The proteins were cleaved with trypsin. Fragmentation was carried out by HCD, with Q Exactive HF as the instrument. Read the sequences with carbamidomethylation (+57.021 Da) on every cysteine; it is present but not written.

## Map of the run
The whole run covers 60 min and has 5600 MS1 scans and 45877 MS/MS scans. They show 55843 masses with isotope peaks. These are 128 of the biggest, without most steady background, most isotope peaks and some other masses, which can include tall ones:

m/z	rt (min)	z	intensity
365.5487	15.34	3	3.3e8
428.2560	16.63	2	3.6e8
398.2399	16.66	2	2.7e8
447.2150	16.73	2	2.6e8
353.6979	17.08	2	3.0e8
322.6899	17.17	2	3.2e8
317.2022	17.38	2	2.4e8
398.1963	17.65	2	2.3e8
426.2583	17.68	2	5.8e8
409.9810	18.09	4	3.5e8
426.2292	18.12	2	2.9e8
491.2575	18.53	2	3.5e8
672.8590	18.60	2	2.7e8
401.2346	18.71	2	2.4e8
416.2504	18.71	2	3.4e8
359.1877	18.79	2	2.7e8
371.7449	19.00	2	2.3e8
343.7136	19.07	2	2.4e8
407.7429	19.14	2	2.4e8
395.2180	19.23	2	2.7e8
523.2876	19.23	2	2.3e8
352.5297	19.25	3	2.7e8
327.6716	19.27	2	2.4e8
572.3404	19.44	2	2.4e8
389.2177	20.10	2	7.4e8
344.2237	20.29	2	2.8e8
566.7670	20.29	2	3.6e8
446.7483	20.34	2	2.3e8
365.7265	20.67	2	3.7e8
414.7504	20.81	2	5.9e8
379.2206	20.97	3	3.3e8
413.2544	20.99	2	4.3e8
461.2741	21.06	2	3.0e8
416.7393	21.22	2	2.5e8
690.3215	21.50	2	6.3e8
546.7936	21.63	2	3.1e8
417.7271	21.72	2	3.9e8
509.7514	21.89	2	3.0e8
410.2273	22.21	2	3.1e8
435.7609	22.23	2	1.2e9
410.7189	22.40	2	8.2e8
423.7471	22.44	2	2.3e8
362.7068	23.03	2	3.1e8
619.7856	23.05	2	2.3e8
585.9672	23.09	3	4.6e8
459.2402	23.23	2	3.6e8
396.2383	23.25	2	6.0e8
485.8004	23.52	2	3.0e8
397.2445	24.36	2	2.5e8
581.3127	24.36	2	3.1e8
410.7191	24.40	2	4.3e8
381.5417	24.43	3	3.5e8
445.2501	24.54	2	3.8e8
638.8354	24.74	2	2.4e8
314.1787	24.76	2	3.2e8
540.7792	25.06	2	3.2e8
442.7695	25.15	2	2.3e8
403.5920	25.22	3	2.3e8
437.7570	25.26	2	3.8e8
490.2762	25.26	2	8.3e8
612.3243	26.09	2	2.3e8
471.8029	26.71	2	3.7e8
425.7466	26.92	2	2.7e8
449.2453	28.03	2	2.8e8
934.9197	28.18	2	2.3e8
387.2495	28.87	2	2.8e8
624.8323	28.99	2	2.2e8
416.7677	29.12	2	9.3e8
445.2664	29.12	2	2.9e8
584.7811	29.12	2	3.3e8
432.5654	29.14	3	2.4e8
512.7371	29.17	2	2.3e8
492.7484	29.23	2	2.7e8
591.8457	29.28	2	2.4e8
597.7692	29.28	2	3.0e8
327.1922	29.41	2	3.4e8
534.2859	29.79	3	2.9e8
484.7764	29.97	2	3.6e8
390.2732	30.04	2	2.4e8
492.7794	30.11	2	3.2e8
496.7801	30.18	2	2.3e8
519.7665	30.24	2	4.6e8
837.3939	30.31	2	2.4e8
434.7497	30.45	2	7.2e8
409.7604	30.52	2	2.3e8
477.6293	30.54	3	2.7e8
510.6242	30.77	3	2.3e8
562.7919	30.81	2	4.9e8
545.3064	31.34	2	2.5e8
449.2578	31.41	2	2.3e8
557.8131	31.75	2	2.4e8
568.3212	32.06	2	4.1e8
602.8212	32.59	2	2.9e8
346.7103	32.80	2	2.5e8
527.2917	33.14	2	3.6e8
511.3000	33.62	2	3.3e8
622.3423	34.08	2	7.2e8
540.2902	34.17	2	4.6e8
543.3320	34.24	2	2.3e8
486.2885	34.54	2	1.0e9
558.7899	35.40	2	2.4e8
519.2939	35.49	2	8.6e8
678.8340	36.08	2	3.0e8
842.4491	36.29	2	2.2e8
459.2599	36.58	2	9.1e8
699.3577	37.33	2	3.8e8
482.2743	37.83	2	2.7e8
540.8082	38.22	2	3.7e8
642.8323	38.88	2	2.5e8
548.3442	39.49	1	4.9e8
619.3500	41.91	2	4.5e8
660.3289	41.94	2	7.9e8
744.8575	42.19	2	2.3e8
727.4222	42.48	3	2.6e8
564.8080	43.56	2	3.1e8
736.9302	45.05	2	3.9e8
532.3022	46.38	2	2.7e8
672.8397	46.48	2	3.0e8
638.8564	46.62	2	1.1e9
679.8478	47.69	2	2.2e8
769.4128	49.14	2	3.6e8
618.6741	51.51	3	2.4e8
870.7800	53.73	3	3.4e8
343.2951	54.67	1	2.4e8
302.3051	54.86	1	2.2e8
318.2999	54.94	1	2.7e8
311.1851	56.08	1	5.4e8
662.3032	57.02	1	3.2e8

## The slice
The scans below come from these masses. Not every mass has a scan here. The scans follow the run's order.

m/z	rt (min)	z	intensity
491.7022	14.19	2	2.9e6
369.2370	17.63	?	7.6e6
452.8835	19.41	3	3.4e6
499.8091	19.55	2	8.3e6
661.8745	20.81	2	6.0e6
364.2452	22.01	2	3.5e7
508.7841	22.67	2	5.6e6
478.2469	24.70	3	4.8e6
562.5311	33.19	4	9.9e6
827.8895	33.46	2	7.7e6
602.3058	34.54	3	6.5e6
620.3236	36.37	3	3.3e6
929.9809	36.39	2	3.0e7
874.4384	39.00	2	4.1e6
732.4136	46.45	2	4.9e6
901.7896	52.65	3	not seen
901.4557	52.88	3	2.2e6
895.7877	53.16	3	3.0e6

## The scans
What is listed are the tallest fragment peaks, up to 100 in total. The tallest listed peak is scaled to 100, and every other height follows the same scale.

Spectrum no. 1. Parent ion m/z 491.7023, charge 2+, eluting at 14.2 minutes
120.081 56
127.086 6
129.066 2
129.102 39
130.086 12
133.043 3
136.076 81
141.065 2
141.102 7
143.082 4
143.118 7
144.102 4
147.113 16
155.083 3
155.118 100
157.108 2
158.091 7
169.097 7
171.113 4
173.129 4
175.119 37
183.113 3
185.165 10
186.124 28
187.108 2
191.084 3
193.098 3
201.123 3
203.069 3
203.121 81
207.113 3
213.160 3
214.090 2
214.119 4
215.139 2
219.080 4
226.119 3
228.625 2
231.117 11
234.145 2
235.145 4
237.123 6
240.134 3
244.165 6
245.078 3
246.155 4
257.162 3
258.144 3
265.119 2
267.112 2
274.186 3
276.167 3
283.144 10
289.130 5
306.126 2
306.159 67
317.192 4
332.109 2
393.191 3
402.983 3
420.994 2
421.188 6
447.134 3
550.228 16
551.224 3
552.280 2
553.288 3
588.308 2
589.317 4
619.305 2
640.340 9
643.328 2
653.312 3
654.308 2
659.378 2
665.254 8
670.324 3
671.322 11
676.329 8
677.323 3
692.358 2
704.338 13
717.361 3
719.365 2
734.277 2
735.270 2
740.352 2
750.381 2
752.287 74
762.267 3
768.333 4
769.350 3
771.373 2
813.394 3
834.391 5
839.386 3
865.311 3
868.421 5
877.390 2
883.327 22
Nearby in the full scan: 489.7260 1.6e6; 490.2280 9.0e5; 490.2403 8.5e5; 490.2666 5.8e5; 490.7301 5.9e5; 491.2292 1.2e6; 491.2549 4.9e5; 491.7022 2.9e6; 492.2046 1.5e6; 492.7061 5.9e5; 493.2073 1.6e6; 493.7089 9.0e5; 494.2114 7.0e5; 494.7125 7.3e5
Peak assignments:
y1 +R 175.119
y2 +M 306.159
y3 +D 421.188
y4 +E 550.228
y5 +D 665.254
y6 +S 752.287
y7 +M 883.327
b2 +VM 231.117
y1-H2O 157.108
y1-NH3 158.091
y2-NH3 289.130
y6-H2O 734.277
y7-H2O 865.311
a2 203.121
SDE internal 332.109
SDED internal 447.134
First choice: VMSDEDMR
Conf.: 99%

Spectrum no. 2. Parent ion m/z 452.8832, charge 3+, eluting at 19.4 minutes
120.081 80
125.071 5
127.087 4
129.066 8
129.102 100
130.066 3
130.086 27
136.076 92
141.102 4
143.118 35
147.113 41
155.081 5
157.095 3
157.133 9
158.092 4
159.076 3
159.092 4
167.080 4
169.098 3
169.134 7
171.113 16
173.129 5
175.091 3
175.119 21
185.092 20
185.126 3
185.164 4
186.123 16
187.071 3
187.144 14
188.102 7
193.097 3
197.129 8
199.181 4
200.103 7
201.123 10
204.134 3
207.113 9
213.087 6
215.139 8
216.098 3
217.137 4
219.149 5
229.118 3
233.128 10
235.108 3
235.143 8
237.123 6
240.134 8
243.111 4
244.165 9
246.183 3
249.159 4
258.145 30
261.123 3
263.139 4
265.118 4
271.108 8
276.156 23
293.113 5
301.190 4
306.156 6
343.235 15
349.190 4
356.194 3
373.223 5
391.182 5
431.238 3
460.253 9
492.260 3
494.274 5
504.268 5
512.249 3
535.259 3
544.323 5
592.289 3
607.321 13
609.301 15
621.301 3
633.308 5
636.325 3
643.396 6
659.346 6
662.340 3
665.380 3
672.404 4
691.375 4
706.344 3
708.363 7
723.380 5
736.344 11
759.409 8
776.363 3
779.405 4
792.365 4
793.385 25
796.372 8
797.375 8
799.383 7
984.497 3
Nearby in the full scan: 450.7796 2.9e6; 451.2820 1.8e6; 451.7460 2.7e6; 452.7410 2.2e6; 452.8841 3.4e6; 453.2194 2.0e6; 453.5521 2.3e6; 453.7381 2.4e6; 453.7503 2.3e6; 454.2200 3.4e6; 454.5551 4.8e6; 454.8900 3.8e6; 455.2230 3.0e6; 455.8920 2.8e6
Peak assignments:
y1 +K 147.113
y2 +E 276.156
y3 +D 391.182
y4 +L 504.268
y5 +E 633.308
y6 +Y 796.372
y10++ 621.301
b2 +DP 213.087
y1-H2O 129.102
y1-NH3 130.086
y2-H2O 258.145
y2-NH3++ 130.066
a2 185.092
YGK internal 349.190
YGKY internal 512.249
PYGKY internal 609.301
imm Y 136.076
y6 isotope 797.375
First choice: DPYGKYELDEK
Conf.: 99%

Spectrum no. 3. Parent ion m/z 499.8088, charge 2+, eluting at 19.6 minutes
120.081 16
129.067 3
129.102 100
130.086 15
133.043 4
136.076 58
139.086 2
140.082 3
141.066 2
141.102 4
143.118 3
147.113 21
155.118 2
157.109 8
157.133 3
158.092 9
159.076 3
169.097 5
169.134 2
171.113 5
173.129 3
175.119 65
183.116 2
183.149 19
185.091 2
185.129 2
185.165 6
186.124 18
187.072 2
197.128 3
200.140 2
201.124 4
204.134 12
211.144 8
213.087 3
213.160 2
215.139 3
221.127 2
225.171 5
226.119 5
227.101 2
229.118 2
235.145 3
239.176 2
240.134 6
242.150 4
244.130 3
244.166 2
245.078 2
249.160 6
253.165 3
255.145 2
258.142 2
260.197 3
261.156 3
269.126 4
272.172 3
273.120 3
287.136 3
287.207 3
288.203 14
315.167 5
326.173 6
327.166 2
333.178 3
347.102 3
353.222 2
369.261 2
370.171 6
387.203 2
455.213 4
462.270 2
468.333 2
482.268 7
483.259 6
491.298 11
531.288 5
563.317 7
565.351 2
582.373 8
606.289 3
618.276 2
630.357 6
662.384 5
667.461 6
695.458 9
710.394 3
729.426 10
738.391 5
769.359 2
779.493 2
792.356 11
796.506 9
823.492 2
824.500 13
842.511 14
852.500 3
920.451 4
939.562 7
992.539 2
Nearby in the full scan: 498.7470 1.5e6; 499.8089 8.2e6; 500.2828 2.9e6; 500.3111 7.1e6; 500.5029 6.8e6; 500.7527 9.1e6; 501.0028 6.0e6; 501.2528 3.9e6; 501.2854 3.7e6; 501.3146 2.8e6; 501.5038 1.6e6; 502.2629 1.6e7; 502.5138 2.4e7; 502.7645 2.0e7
Peak assignments:
y1 +R 175.119
y5 531.288
y6 +V 630.357
y7 +V 729.426
y8 +L 842.511
b3 +RLV 369.261
b4 +V 468.333
b6 +GG 582.373
b7 +L 695.458
b8 +E 824.500
y1-H2O 157.109
y1-NH3 158.092
y2-NH3 287.136
b2-NH3 253.165
b6-NH3 565.351
a7 667.461
a8 796.506
prec-NH3++ 491.298
First choice: RLVVGGLER
Conf.: 99%

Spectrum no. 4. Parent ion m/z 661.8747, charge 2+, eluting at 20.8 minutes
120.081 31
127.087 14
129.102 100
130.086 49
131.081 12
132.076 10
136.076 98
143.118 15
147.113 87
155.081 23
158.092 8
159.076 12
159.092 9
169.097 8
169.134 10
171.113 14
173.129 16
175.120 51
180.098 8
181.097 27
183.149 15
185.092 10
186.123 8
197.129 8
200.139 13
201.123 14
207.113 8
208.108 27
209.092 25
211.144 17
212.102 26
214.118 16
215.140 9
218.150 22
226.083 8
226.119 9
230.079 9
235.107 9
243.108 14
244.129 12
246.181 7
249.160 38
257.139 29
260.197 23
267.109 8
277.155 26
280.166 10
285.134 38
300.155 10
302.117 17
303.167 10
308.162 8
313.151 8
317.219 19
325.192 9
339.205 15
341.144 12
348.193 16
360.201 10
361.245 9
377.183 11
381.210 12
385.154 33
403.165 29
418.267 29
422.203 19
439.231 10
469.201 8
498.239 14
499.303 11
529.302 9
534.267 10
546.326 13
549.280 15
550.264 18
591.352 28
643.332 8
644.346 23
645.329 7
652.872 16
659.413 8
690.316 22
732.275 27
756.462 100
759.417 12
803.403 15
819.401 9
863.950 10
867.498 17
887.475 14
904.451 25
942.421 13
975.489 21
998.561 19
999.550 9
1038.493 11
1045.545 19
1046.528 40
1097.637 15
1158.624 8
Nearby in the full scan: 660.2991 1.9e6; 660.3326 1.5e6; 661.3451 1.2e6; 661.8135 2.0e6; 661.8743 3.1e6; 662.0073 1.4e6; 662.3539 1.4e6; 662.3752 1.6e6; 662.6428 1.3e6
Peak assignments:
y1 +K 147.113
y2 +L 260.197
y3 +G 317.219
y4 +T 418.267
y5 +Q 546.326
y6 +L 659.413
y7 +P 756.462
y9 +NQ 998.561
y10 +V 1097.637
b2 +QP 226.119
b4 +VN 439.231
y1-H2O 129.102
y1-NH3 130.086
y5-NH3 529.302
y8-NH3 867.498
b2-H2O 208.108
b2-NH3 209.092
b3-NH3 308.162
b4-NH3 422.203
b5-H2O 549.280
b5-NH3 550.264
b7-H2O 759.417
b8-H2O 887.475
b10-H2O 1045.545
b10-NH3 1046.528
b11-H2O 1158.624
prec-H2O++ 652.872
QPL internal 339.205
First choice: QPVNQPLQTGLK
Conf.: 99%

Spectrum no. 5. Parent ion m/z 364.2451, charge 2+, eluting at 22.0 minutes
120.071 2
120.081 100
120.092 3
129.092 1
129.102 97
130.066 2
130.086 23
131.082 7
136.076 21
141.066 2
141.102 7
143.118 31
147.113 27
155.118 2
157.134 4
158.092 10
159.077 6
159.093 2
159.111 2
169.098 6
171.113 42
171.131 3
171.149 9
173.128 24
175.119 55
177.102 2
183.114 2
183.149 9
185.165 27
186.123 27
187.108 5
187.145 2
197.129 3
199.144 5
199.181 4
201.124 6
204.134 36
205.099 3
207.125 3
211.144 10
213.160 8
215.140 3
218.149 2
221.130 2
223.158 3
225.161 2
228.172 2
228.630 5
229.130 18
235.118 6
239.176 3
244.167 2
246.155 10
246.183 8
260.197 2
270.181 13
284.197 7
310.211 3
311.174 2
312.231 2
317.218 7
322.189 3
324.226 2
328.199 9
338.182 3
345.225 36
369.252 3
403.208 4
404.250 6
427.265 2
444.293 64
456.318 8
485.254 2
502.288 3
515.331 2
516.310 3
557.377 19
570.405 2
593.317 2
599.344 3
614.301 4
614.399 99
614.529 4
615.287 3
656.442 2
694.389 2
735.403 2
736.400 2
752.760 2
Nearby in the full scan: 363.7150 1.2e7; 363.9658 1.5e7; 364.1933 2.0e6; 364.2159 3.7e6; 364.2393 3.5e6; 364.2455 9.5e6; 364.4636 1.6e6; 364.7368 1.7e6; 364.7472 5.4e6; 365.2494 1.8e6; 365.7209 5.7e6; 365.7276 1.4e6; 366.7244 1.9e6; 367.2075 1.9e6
Peak assignments:
y1 +R 175.119
y2 +A 246.155
y3 +V 345.225
y4 +V 444.293
y5 +I 557.377
y6 +G 614.399
b2 +IG 171.113
b3 +I 284.197
y1-NH3 158.092
y2-NH3 229.130
y3-NH3 328.199
y4-NH3 427.265
a2 143.118
GIV internal 270.181
GIVV internal 369.252
First choice: IGIVVAR
Conf.: 95%

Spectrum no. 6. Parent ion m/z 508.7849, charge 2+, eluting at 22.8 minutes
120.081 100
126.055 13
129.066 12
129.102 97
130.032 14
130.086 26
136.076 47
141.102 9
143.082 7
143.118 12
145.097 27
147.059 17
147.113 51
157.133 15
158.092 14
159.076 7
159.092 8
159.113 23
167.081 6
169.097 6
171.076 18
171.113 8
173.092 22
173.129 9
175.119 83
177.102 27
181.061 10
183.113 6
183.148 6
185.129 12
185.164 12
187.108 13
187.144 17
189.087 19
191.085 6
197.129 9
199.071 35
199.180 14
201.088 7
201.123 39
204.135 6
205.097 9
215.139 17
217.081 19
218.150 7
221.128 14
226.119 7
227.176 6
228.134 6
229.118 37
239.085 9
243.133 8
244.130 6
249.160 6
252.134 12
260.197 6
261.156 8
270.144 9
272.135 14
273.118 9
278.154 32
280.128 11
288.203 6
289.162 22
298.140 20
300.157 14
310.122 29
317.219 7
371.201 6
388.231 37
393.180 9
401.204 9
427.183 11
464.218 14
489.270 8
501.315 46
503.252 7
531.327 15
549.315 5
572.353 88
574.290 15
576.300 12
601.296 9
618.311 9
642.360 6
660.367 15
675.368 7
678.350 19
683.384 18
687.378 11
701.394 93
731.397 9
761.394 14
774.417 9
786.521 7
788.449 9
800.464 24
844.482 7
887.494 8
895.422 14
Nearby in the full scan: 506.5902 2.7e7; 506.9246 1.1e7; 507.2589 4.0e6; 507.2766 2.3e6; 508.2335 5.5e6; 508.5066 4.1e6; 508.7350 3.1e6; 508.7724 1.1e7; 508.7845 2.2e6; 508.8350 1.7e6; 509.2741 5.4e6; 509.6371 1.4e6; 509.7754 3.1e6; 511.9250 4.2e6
Peak assignments:
y1 +K 147.113
y2 +L 260.197
y3 +G 317.219
y5 +GD 489.270
y6 +S 576.300
y7 +V 675.368
y8 +L 788.449
b2 +VE 229.118
y1-H2O 129.102
y1-NH3 130.086
a2 201.123
First choice: VELVSGDGLK
Conf.: 90%

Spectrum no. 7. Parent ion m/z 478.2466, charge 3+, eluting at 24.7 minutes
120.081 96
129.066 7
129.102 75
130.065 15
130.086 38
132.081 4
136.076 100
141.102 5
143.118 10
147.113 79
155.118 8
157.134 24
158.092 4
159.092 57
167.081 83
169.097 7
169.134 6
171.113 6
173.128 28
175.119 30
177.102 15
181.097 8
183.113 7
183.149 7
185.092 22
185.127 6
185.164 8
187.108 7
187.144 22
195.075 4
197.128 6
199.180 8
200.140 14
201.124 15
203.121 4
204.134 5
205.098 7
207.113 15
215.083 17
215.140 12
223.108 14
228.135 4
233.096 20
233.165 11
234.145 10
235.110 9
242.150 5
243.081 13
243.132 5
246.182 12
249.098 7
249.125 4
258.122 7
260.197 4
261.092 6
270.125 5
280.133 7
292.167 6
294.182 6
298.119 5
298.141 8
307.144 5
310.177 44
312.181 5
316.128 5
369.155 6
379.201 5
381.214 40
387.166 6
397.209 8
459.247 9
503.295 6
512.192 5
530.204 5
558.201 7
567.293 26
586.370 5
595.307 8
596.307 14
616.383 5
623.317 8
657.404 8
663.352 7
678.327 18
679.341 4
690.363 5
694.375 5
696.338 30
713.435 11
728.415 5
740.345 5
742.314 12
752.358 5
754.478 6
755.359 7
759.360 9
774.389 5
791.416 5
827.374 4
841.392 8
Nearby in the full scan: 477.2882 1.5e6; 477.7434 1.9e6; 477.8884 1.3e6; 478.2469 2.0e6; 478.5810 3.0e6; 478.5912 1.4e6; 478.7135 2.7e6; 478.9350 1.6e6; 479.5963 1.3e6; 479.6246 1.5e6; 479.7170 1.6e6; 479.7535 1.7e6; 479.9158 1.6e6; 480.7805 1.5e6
Peak assignments: none
First choice: no confident match

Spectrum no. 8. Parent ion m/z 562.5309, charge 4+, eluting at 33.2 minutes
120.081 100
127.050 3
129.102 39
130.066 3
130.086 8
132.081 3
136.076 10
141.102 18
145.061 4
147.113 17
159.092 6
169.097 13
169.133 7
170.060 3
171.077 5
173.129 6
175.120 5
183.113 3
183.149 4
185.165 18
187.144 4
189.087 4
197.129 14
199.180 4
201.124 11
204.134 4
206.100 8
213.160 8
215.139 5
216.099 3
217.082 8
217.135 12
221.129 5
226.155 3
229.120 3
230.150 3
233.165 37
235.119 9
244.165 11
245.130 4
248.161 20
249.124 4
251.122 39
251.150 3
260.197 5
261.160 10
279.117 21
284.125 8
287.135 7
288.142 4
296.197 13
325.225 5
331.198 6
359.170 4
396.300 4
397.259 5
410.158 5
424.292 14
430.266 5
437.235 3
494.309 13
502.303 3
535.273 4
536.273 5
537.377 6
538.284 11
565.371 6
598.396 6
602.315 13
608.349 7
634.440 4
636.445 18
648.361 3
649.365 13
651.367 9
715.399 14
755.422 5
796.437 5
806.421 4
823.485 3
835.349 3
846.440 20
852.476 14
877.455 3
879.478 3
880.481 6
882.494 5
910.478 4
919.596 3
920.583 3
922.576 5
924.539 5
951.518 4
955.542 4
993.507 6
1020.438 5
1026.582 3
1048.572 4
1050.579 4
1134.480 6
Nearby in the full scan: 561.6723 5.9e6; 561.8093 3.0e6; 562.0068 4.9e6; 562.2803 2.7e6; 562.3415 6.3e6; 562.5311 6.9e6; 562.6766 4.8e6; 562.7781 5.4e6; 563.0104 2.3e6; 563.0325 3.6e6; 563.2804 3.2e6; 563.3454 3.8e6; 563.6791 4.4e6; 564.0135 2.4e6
Peak assignments:
y1 +K 147.113
y2 +L 260.197
y3 +H 397.259
y4 +P 494.309
y5 +N 608.349
y6 +F 755.422
y7 +P 852.476
b2 +FL 261.160
y1-H2O 129.102
y1-NH3 130.086
a2 233.165
NPF internal 359.170
imm F 120.081
First choice: FLTDAFRDEQGNPFNPHLK selected as M+1
Conf.: 90%

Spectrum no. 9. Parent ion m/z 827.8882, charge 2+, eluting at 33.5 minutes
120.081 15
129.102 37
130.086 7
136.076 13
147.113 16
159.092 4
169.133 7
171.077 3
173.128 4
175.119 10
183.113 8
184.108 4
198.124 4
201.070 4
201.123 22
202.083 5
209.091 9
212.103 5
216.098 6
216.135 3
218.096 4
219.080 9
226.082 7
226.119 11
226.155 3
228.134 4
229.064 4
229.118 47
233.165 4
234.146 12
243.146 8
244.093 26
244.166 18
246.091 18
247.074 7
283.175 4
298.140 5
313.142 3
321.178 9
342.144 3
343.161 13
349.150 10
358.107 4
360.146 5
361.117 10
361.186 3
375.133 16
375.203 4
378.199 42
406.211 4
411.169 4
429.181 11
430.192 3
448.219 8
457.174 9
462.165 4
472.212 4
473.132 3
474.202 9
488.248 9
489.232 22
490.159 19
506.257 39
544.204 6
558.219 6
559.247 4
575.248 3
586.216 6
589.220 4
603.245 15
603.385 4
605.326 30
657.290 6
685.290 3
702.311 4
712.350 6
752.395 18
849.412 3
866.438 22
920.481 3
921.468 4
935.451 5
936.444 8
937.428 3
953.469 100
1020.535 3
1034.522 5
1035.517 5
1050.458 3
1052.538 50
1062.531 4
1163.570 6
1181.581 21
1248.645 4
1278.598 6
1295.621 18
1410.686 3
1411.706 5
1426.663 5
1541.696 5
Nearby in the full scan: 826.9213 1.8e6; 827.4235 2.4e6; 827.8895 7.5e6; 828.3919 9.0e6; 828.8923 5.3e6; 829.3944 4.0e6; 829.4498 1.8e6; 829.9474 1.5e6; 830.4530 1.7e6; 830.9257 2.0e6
Peak assignments:
y1 +K 147.113
y2 +S 234.146
y3 +S 321.178
y4 +G 378.199
y5 +Q 506.257
y6 +V 605.326
y7 +F 752.395
y8 +N 866.438
y9 +S 953.469
y10 +V 1052.538
y11 +E 1181.581
y12 +N 1295.621
y13 +M 1426.663
y14 +D 1541.696
b2 +ID 229.118
b4 +MN 474.202
b5 +E 603.245
b6 +V 702.311
b9 +SNF 1050.458
y1-H2O 129.102
y1-NH3 130.086
y2-H2O 216.135
y5-H2O 488.248
y5-NH3 489.232
y8-NH3 849.412
y9-H2O 935.451
y9-NH3 936.444
y10-H2O 1034.522
y10-NH3 1035.517
y11-H2O 1163.570
y12-NH3 1278.598
b4-NH3 457.174
b5-NH3 586.216
b6-NH3 685.290
a2 201.123
a5 575.248
SN internal 202.083
NE-CO internal 216.098
MN-CO internal 218.096
DM-CO internal 219.080
NE-H2O internal 226.082
VQ internal 228.134
NE internal 244.093
MN internal 246.091
DM internal 247.074
NEV internal 343.161
SNF internal 349.150
DMN internal 361.117
NFV internal 361.186
MNE internal 375.133
FVQ internal 375.203
NEVS internal 430.192
VSNF internal 448.219
DMNE internal 490.159
imm F 120.081
First choice: IDMNEVSNFVQGSSK
Conf.: 99%

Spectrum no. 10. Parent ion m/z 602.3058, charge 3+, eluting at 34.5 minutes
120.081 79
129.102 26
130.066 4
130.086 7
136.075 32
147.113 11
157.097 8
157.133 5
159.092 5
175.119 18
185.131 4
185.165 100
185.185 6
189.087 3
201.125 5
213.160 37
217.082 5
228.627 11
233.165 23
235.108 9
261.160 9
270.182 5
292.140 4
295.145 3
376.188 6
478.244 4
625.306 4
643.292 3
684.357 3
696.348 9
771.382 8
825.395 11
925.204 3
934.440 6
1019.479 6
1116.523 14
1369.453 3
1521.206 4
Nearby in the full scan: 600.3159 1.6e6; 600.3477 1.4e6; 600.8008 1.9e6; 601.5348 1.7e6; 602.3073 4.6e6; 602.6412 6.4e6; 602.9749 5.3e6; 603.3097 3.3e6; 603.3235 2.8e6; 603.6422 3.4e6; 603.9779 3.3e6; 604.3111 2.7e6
Peak assignments:
y1 +R 175.119
y4 +TAM 478.244
y5 +F 625.306
y6 +A 696.348
y7 +E 825.395
y9 +GH 1019.479
y10 +P 1116.523
b2 +IV 213.160
a2 185.165
DT-CO internal 189.087
DT internal 217.082
FL-CO internal 233.165
FL internal 261.160
PGH internal 292.140
FLD internal 376.188
imm F 120.081
First choice: IVFLDTPGHEAFTAMR
Conf.: 98%

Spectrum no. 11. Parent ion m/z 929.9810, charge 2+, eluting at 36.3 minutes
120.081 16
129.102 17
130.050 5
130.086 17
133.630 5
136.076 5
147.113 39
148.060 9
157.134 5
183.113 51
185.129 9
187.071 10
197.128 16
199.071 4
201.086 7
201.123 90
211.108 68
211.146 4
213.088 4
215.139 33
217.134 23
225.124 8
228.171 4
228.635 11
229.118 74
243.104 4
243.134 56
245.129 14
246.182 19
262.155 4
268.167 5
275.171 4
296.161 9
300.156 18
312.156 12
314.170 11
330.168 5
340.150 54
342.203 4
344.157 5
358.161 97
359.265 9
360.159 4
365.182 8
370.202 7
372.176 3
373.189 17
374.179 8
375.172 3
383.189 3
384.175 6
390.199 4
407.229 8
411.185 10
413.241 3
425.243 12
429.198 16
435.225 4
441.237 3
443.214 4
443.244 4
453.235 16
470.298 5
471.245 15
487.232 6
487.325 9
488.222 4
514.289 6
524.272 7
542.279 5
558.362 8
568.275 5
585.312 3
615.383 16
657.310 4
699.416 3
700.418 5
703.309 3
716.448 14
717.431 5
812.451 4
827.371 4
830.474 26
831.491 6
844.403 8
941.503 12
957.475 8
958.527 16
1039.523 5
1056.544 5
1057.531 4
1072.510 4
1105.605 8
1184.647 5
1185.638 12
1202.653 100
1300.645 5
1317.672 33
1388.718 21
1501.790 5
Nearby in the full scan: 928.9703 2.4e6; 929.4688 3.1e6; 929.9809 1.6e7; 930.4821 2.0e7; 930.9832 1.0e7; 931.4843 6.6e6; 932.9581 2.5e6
Peak assignments:
y1 +K 147.113
y2 +V 246.182
y3 +L 359.265
y4 +Q 487.325
y5 +A 558.362
y6 +G 615.383
y8 +NT 830.474
y9 +Q 958.527
y10 +F 1105.605
y11 +P 1202.653
y12 +D 1317.672
y13 +A 1388.718
y14 +L 1501.790
b2 +EV 229.118
b3 +E 358.161
b4 +L 471.245
b5 +A 542.279
b6 +D 657.310
y1-H2O 129.102
y1-NH3 130.086
y2-H2O 228.171
y4-NH3 470.298
y8-NH3++ 407.229
y9-NH3 941.503
y11-H2O 1184.647
y12-NH3 1300.645
b2-H2O 211.108
b3-H2O 340.150
b4-H2O 453.235
b5-H2O 524.272
a2 201.123
a3 330.168
a5 514.289
LA-CO internal 157.134
LA internal 185.129
AD internal 187.071
DP internal 213.088
EL-CO internal 215.139
PF-CO internal 217.134
EL-H2O internal 225.124
EL internal 243.134
PF internal 245.129
ELA-H2O internal 296.161
LAD internal 300.156
ELA internal 314.170
VEL internal 342.203
QNT internal 344.157
PFQ internal 373.189
VELA internal 413.241
ELAD internal 429.198
PFQN internal 487.232
imm F 120.081
First choice: EVELADPFQNTGAQLVK
Conf.: 99%

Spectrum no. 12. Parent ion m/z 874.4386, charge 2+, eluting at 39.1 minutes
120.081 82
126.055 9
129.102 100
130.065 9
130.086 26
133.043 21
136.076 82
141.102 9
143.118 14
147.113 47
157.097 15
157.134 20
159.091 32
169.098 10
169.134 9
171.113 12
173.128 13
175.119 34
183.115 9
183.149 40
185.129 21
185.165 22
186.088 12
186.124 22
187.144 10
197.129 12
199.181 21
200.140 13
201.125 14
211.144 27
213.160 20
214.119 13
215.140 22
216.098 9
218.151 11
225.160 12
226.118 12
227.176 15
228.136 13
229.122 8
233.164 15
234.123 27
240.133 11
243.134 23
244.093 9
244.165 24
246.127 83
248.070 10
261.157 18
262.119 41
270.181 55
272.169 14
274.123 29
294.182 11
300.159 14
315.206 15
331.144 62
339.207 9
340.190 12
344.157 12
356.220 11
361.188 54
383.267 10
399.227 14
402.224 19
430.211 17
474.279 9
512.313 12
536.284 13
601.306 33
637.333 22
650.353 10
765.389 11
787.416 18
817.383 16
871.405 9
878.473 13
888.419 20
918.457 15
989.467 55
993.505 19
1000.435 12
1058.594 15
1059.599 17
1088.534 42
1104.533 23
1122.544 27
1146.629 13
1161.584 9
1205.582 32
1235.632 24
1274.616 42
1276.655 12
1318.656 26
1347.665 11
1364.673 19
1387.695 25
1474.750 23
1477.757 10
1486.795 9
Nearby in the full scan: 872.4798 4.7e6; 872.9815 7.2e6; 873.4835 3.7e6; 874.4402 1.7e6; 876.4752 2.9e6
Peak assignments:
y1 +R 175.119
y2 +P 272.169
y6 601.306
y8 +TD 817.383
y9 +A 888.419
y10 +T 989.467
y11 +V 1088.534
y12 +W 1274.616
y13 +L 1387.695
b2 +NF 262.119
b3 +V 361.188
b3-NH3 344.157
a2 234.123
GGT internal 216.098
imm F 120.081
imm W 159.091
First choice: NFVLWVTATDGGTNPR
Conf.: 90%

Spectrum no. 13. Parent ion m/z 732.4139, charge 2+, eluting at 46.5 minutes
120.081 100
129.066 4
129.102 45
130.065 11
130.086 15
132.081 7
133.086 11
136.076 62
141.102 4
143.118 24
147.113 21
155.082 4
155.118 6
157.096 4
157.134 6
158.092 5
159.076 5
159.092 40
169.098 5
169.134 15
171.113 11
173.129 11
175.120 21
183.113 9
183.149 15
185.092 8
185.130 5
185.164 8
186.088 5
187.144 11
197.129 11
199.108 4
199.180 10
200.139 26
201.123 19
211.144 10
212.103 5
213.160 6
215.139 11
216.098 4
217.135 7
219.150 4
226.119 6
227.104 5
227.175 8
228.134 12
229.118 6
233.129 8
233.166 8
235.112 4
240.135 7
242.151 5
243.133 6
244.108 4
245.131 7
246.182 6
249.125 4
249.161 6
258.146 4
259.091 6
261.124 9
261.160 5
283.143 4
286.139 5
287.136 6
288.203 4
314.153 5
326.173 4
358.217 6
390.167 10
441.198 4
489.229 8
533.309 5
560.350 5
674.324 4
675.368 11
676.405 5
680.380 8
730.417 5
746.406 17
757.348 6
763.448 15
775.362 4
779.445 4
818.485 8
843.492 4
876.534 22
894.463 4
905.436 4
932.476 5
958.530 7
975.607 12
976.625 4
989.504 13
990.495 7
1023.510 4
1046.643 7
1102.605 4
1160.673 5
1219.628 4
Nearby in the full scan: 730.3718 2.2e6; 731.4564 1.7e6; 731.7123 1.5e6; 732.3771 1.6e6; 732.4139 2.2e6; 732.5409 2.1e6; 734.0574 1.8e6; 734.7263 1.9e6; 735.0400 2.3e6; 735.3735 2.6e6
Peak assignments:
y1 +R 175.120
y2 +L 288.203
y6 676.405
y7 +S 763.448
y8 +L 876.534
y9 +V 975.607
y10 +A 1046.643
y11 +N 1160.673
b5 489.229
y1-NH3 158.092
y7-NH3 746.406
b2-H2O 185.092
b3-H2O 286.139
VAA internal 242.151
TNA internal 287.136
imm F 120.081
First choice: TTTNAVLSFVAALR
Conf.: 99%

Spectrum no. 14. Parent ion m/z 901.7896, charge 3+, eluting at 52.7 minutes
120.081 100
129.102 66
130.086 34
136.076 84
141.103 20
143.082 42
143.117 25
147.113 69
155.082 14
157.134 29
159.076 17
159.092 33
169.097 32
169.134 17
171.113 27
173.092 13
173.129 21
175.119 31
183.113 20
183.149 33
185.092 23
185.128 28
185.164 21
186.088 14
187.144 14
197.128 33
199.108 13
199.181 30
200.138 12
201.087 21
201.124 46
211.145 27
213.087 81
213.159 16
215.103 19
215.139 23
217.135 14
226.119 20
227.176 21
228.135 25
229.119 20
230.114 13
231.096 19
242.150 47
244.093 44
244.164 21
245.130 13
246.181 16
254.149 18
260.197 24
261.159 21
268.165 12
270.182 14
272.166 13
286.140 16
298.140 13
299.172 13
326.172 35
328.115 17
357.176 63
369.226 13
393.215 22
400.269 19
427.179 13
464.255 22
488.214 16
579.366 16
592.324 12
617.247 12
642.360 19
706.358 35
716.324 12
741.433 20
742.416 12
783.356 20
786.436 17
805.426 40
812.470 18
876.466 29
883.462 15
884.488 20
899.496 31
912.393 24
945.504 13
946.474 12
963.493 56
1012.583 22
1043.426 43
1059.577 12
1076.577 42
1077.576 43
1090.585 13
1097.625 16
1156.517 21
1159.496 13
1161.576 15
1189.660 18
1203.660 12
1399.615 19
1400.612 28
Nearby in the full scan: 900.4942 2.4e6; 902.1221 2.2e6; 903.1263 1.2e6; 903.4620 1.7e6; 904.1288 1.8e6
Peak assignments:
y1 +K 147.113
y2 +V 246.181
y3 +M[+15.9949] 393.215
y4 +A 464.255
y6 +NQ 706.358
y7 +V 805.426
y8 +A 876.466
y9 +S 963.493
y10 +L 1076.577
y11 +I 1189.660
b2 +AA 143.082
b3 +V 242.150
b4 +D 357.176
b8 783.356
b9 +E 912.393
b10 +M 1043.426
b11 +L 1156.517
b13 +QD 1399.615
y1-H2O 129.102
y1-NH3 130.086
y6-CH4SO 642.360
y9-CH4SO 899.496
y9-NH3 946.474
y10-CH4SO 1012.583
AVD internal 286.140
DPD internal 328.115
VDPD internal 427.179
MLQD internal 488.214
y10 isotope 1077.576
b13 isotope 1400.612
First choice: AAVDPDDVEMLQDLILSAVNQAM[+15.9949]VK selected as M+2
Conf.: 99%

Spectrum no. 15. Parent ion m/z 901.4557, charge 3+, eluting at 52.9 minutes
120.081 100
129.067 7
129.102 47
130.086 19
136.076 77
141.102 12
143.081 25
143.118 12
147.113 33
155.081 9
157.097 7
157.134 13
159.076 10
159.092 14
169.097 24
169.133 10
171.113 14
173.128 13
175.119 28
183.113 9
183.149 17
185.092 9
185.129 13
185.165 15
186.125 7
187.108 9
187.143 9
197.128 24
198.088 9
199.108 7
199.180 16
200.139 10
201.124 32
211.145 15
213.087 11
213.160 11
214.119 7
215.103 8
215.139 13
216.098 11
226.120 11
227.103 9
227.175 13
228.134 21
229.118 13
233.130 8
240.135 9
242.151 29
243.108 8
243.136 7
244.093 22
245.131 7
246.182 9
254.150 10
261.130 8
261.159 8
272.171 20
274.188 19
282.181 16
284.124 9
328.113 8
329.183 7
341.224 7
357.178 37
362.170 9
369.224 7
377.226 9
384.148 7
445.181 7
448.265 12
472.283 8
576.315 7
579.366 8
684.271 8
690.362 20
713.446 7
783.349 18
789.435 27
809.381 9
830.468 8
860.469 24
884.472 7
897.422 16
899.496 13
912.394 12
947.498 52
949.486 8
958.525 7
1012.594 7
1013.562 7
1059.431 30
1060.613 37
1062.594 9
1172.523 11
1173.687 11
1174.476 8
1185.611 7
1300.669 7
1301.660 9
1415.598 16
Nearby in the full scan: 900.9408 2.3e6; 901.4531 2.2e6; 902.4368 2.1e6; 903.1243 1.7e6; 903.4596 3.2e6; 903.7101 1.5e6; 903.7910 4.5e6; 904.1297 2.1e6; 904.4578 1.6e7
Peak assignments:
y1 +K 147.113
y2 +V 246.182
y3 +M 377.226
y4 +A 448.265
y5 +Q 576.315
y6 +N 690.362
y7 +V 789.435
y8 +A 860.469
y9 +S 947.498
y11 +IL 1173.687
b2 +AA 143.081
b3 +V 242.151
b4 +D 357.178
b8 783.349
b9 +E 912.394
b10 +M[+15.9949] 1059.431
b11 +L 1172.523
b13 +QD 1415.598
y1-H2O 129.102
y1-NH3 130.086
a4 329.183
DPD internal 328.113
First choice: AAVDPDDVEM[+15.9949]LQDLILSAVNQAMVK selected as M+1
Conf.: 99%

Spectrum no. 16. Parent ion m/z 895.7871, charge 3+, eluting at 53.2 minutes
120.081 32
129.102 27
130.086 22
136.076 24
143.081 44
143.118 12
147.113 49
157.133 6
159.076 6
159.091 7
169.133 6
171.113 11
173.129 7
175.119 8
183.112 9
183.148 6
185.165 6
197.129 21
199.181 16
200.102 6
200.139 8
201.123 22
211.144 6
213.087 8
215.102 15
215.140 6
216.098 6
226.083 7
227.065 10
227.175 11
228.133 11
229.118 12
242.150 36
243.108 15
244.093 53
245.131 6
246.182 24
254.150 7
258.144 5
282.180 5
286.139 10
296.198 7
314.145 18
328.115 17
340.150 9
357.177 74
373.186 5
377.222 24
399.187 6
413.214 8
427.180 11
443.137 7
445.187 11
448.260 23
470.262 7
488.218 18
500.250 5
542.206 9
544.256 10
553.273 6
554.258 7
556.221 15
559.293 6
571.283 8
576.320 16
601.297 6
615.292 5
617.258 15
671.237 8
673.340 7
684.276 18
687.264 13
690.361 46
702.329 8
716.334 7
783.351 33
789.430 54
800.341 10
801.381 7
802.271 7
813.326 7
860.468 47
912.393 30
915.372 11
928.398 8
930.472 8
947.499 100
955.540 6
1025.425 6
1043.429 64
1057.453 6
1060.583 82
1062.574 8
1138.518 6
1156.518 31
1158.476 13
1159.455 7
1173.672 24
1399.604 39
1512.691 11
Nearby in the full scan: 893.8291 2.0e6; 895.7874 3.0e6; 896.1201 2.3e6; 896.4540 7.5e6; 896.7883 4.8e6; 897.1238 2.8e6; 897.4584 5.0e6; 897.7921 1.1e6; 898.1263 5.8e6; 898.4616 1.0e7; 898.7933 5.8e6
Peak assignments:
y1 +K 147.113
y2 +V 246.182
y3 +M 377.222
y4 +A 448.260
y5 +Q 576.320
y6 +N 690.361
y7 +V 789.430
y8 +A 860.468
y9 +S 947.499
y10 +L 1060.583
y11 +I 1173.672
b2 +AA 143.081
b3 +V 242.150
b4 +D 357.177
b8 783.351
b9 +E 912.393
b10 +M 1043.429
b11 +L 1156.518
b13 +QD 1399.604
b14 +L 1512.691
y1-H2O 129.102
y1-NH3 130.086
y5-NH3 559.293
y6-NH3 673.340
y9-NH3 930.472
b10-H2O 1025.425
b11-H2O 1138.518
AV-CO internal 143.118
SA internal 159.076
AV internal 171.113
LS-CO internal 173.129
LS-H2O internal 183.112
LI-CO internal 199.181
QA internal 200.102
LS internal 201.123
DP internal 213.087
VD internal 215.102
QD-CO internal 216.098
LI internal 227.175
VE internal 229.118
NQ internal 243.108
QD internal 244.093
ML internal 245.131
SAV internal 258.144
AVD internal 286.139
NQA internal 314.145
DPD internal 328.115
AVNQ internal 413.214
VDPD internal 427.180
NQAM internal 445.187
LQDL internal 470.262
MLQD internal 488.218
PDDVEM internal 687.264
First choice: AAVDPDDVEMLQDLILSAVNQAMVK
Conf.: 99%

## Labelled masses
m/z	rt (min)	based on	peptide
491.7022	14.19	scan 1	VMSDEDMR
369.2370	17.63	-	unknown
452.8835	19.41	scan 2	DPYGKYELDEK
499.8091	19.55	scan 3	RLVVGGLER
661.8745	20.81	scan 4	QPVNQPLQTGLK
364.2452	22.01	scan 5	IGIVVAR
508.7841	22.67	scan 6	VELVSGDGLK
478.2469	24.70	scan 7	unknown
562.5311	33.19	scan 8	FLTDAFRDEQGNPFNPHLK selected as M+1
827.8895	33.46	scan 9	IDMNEVSNFVQGSSK
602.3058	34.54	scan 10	IVFLDTPGHEAFTAMR
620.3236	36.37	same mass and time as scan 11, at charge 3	EVELADPFQNTGAQLVK
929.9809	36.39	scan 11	EVELADPFQNTGAQLVK
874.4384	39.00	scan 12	NFVLWVTATDGGTNPR
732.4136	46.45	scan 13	TTTNAVLSFVAALR
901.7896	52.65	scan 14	AAVDPDDVEMLQDLILSAVNQAM[+15.9949]VK selected as M+2
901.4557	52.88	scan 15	AAVDPDDVEM[+15.9949]LQDLILSAVNQAMVK selected as M+1
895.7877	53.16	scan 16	AAVDPDDVEMLQDLILSAVNQAMVK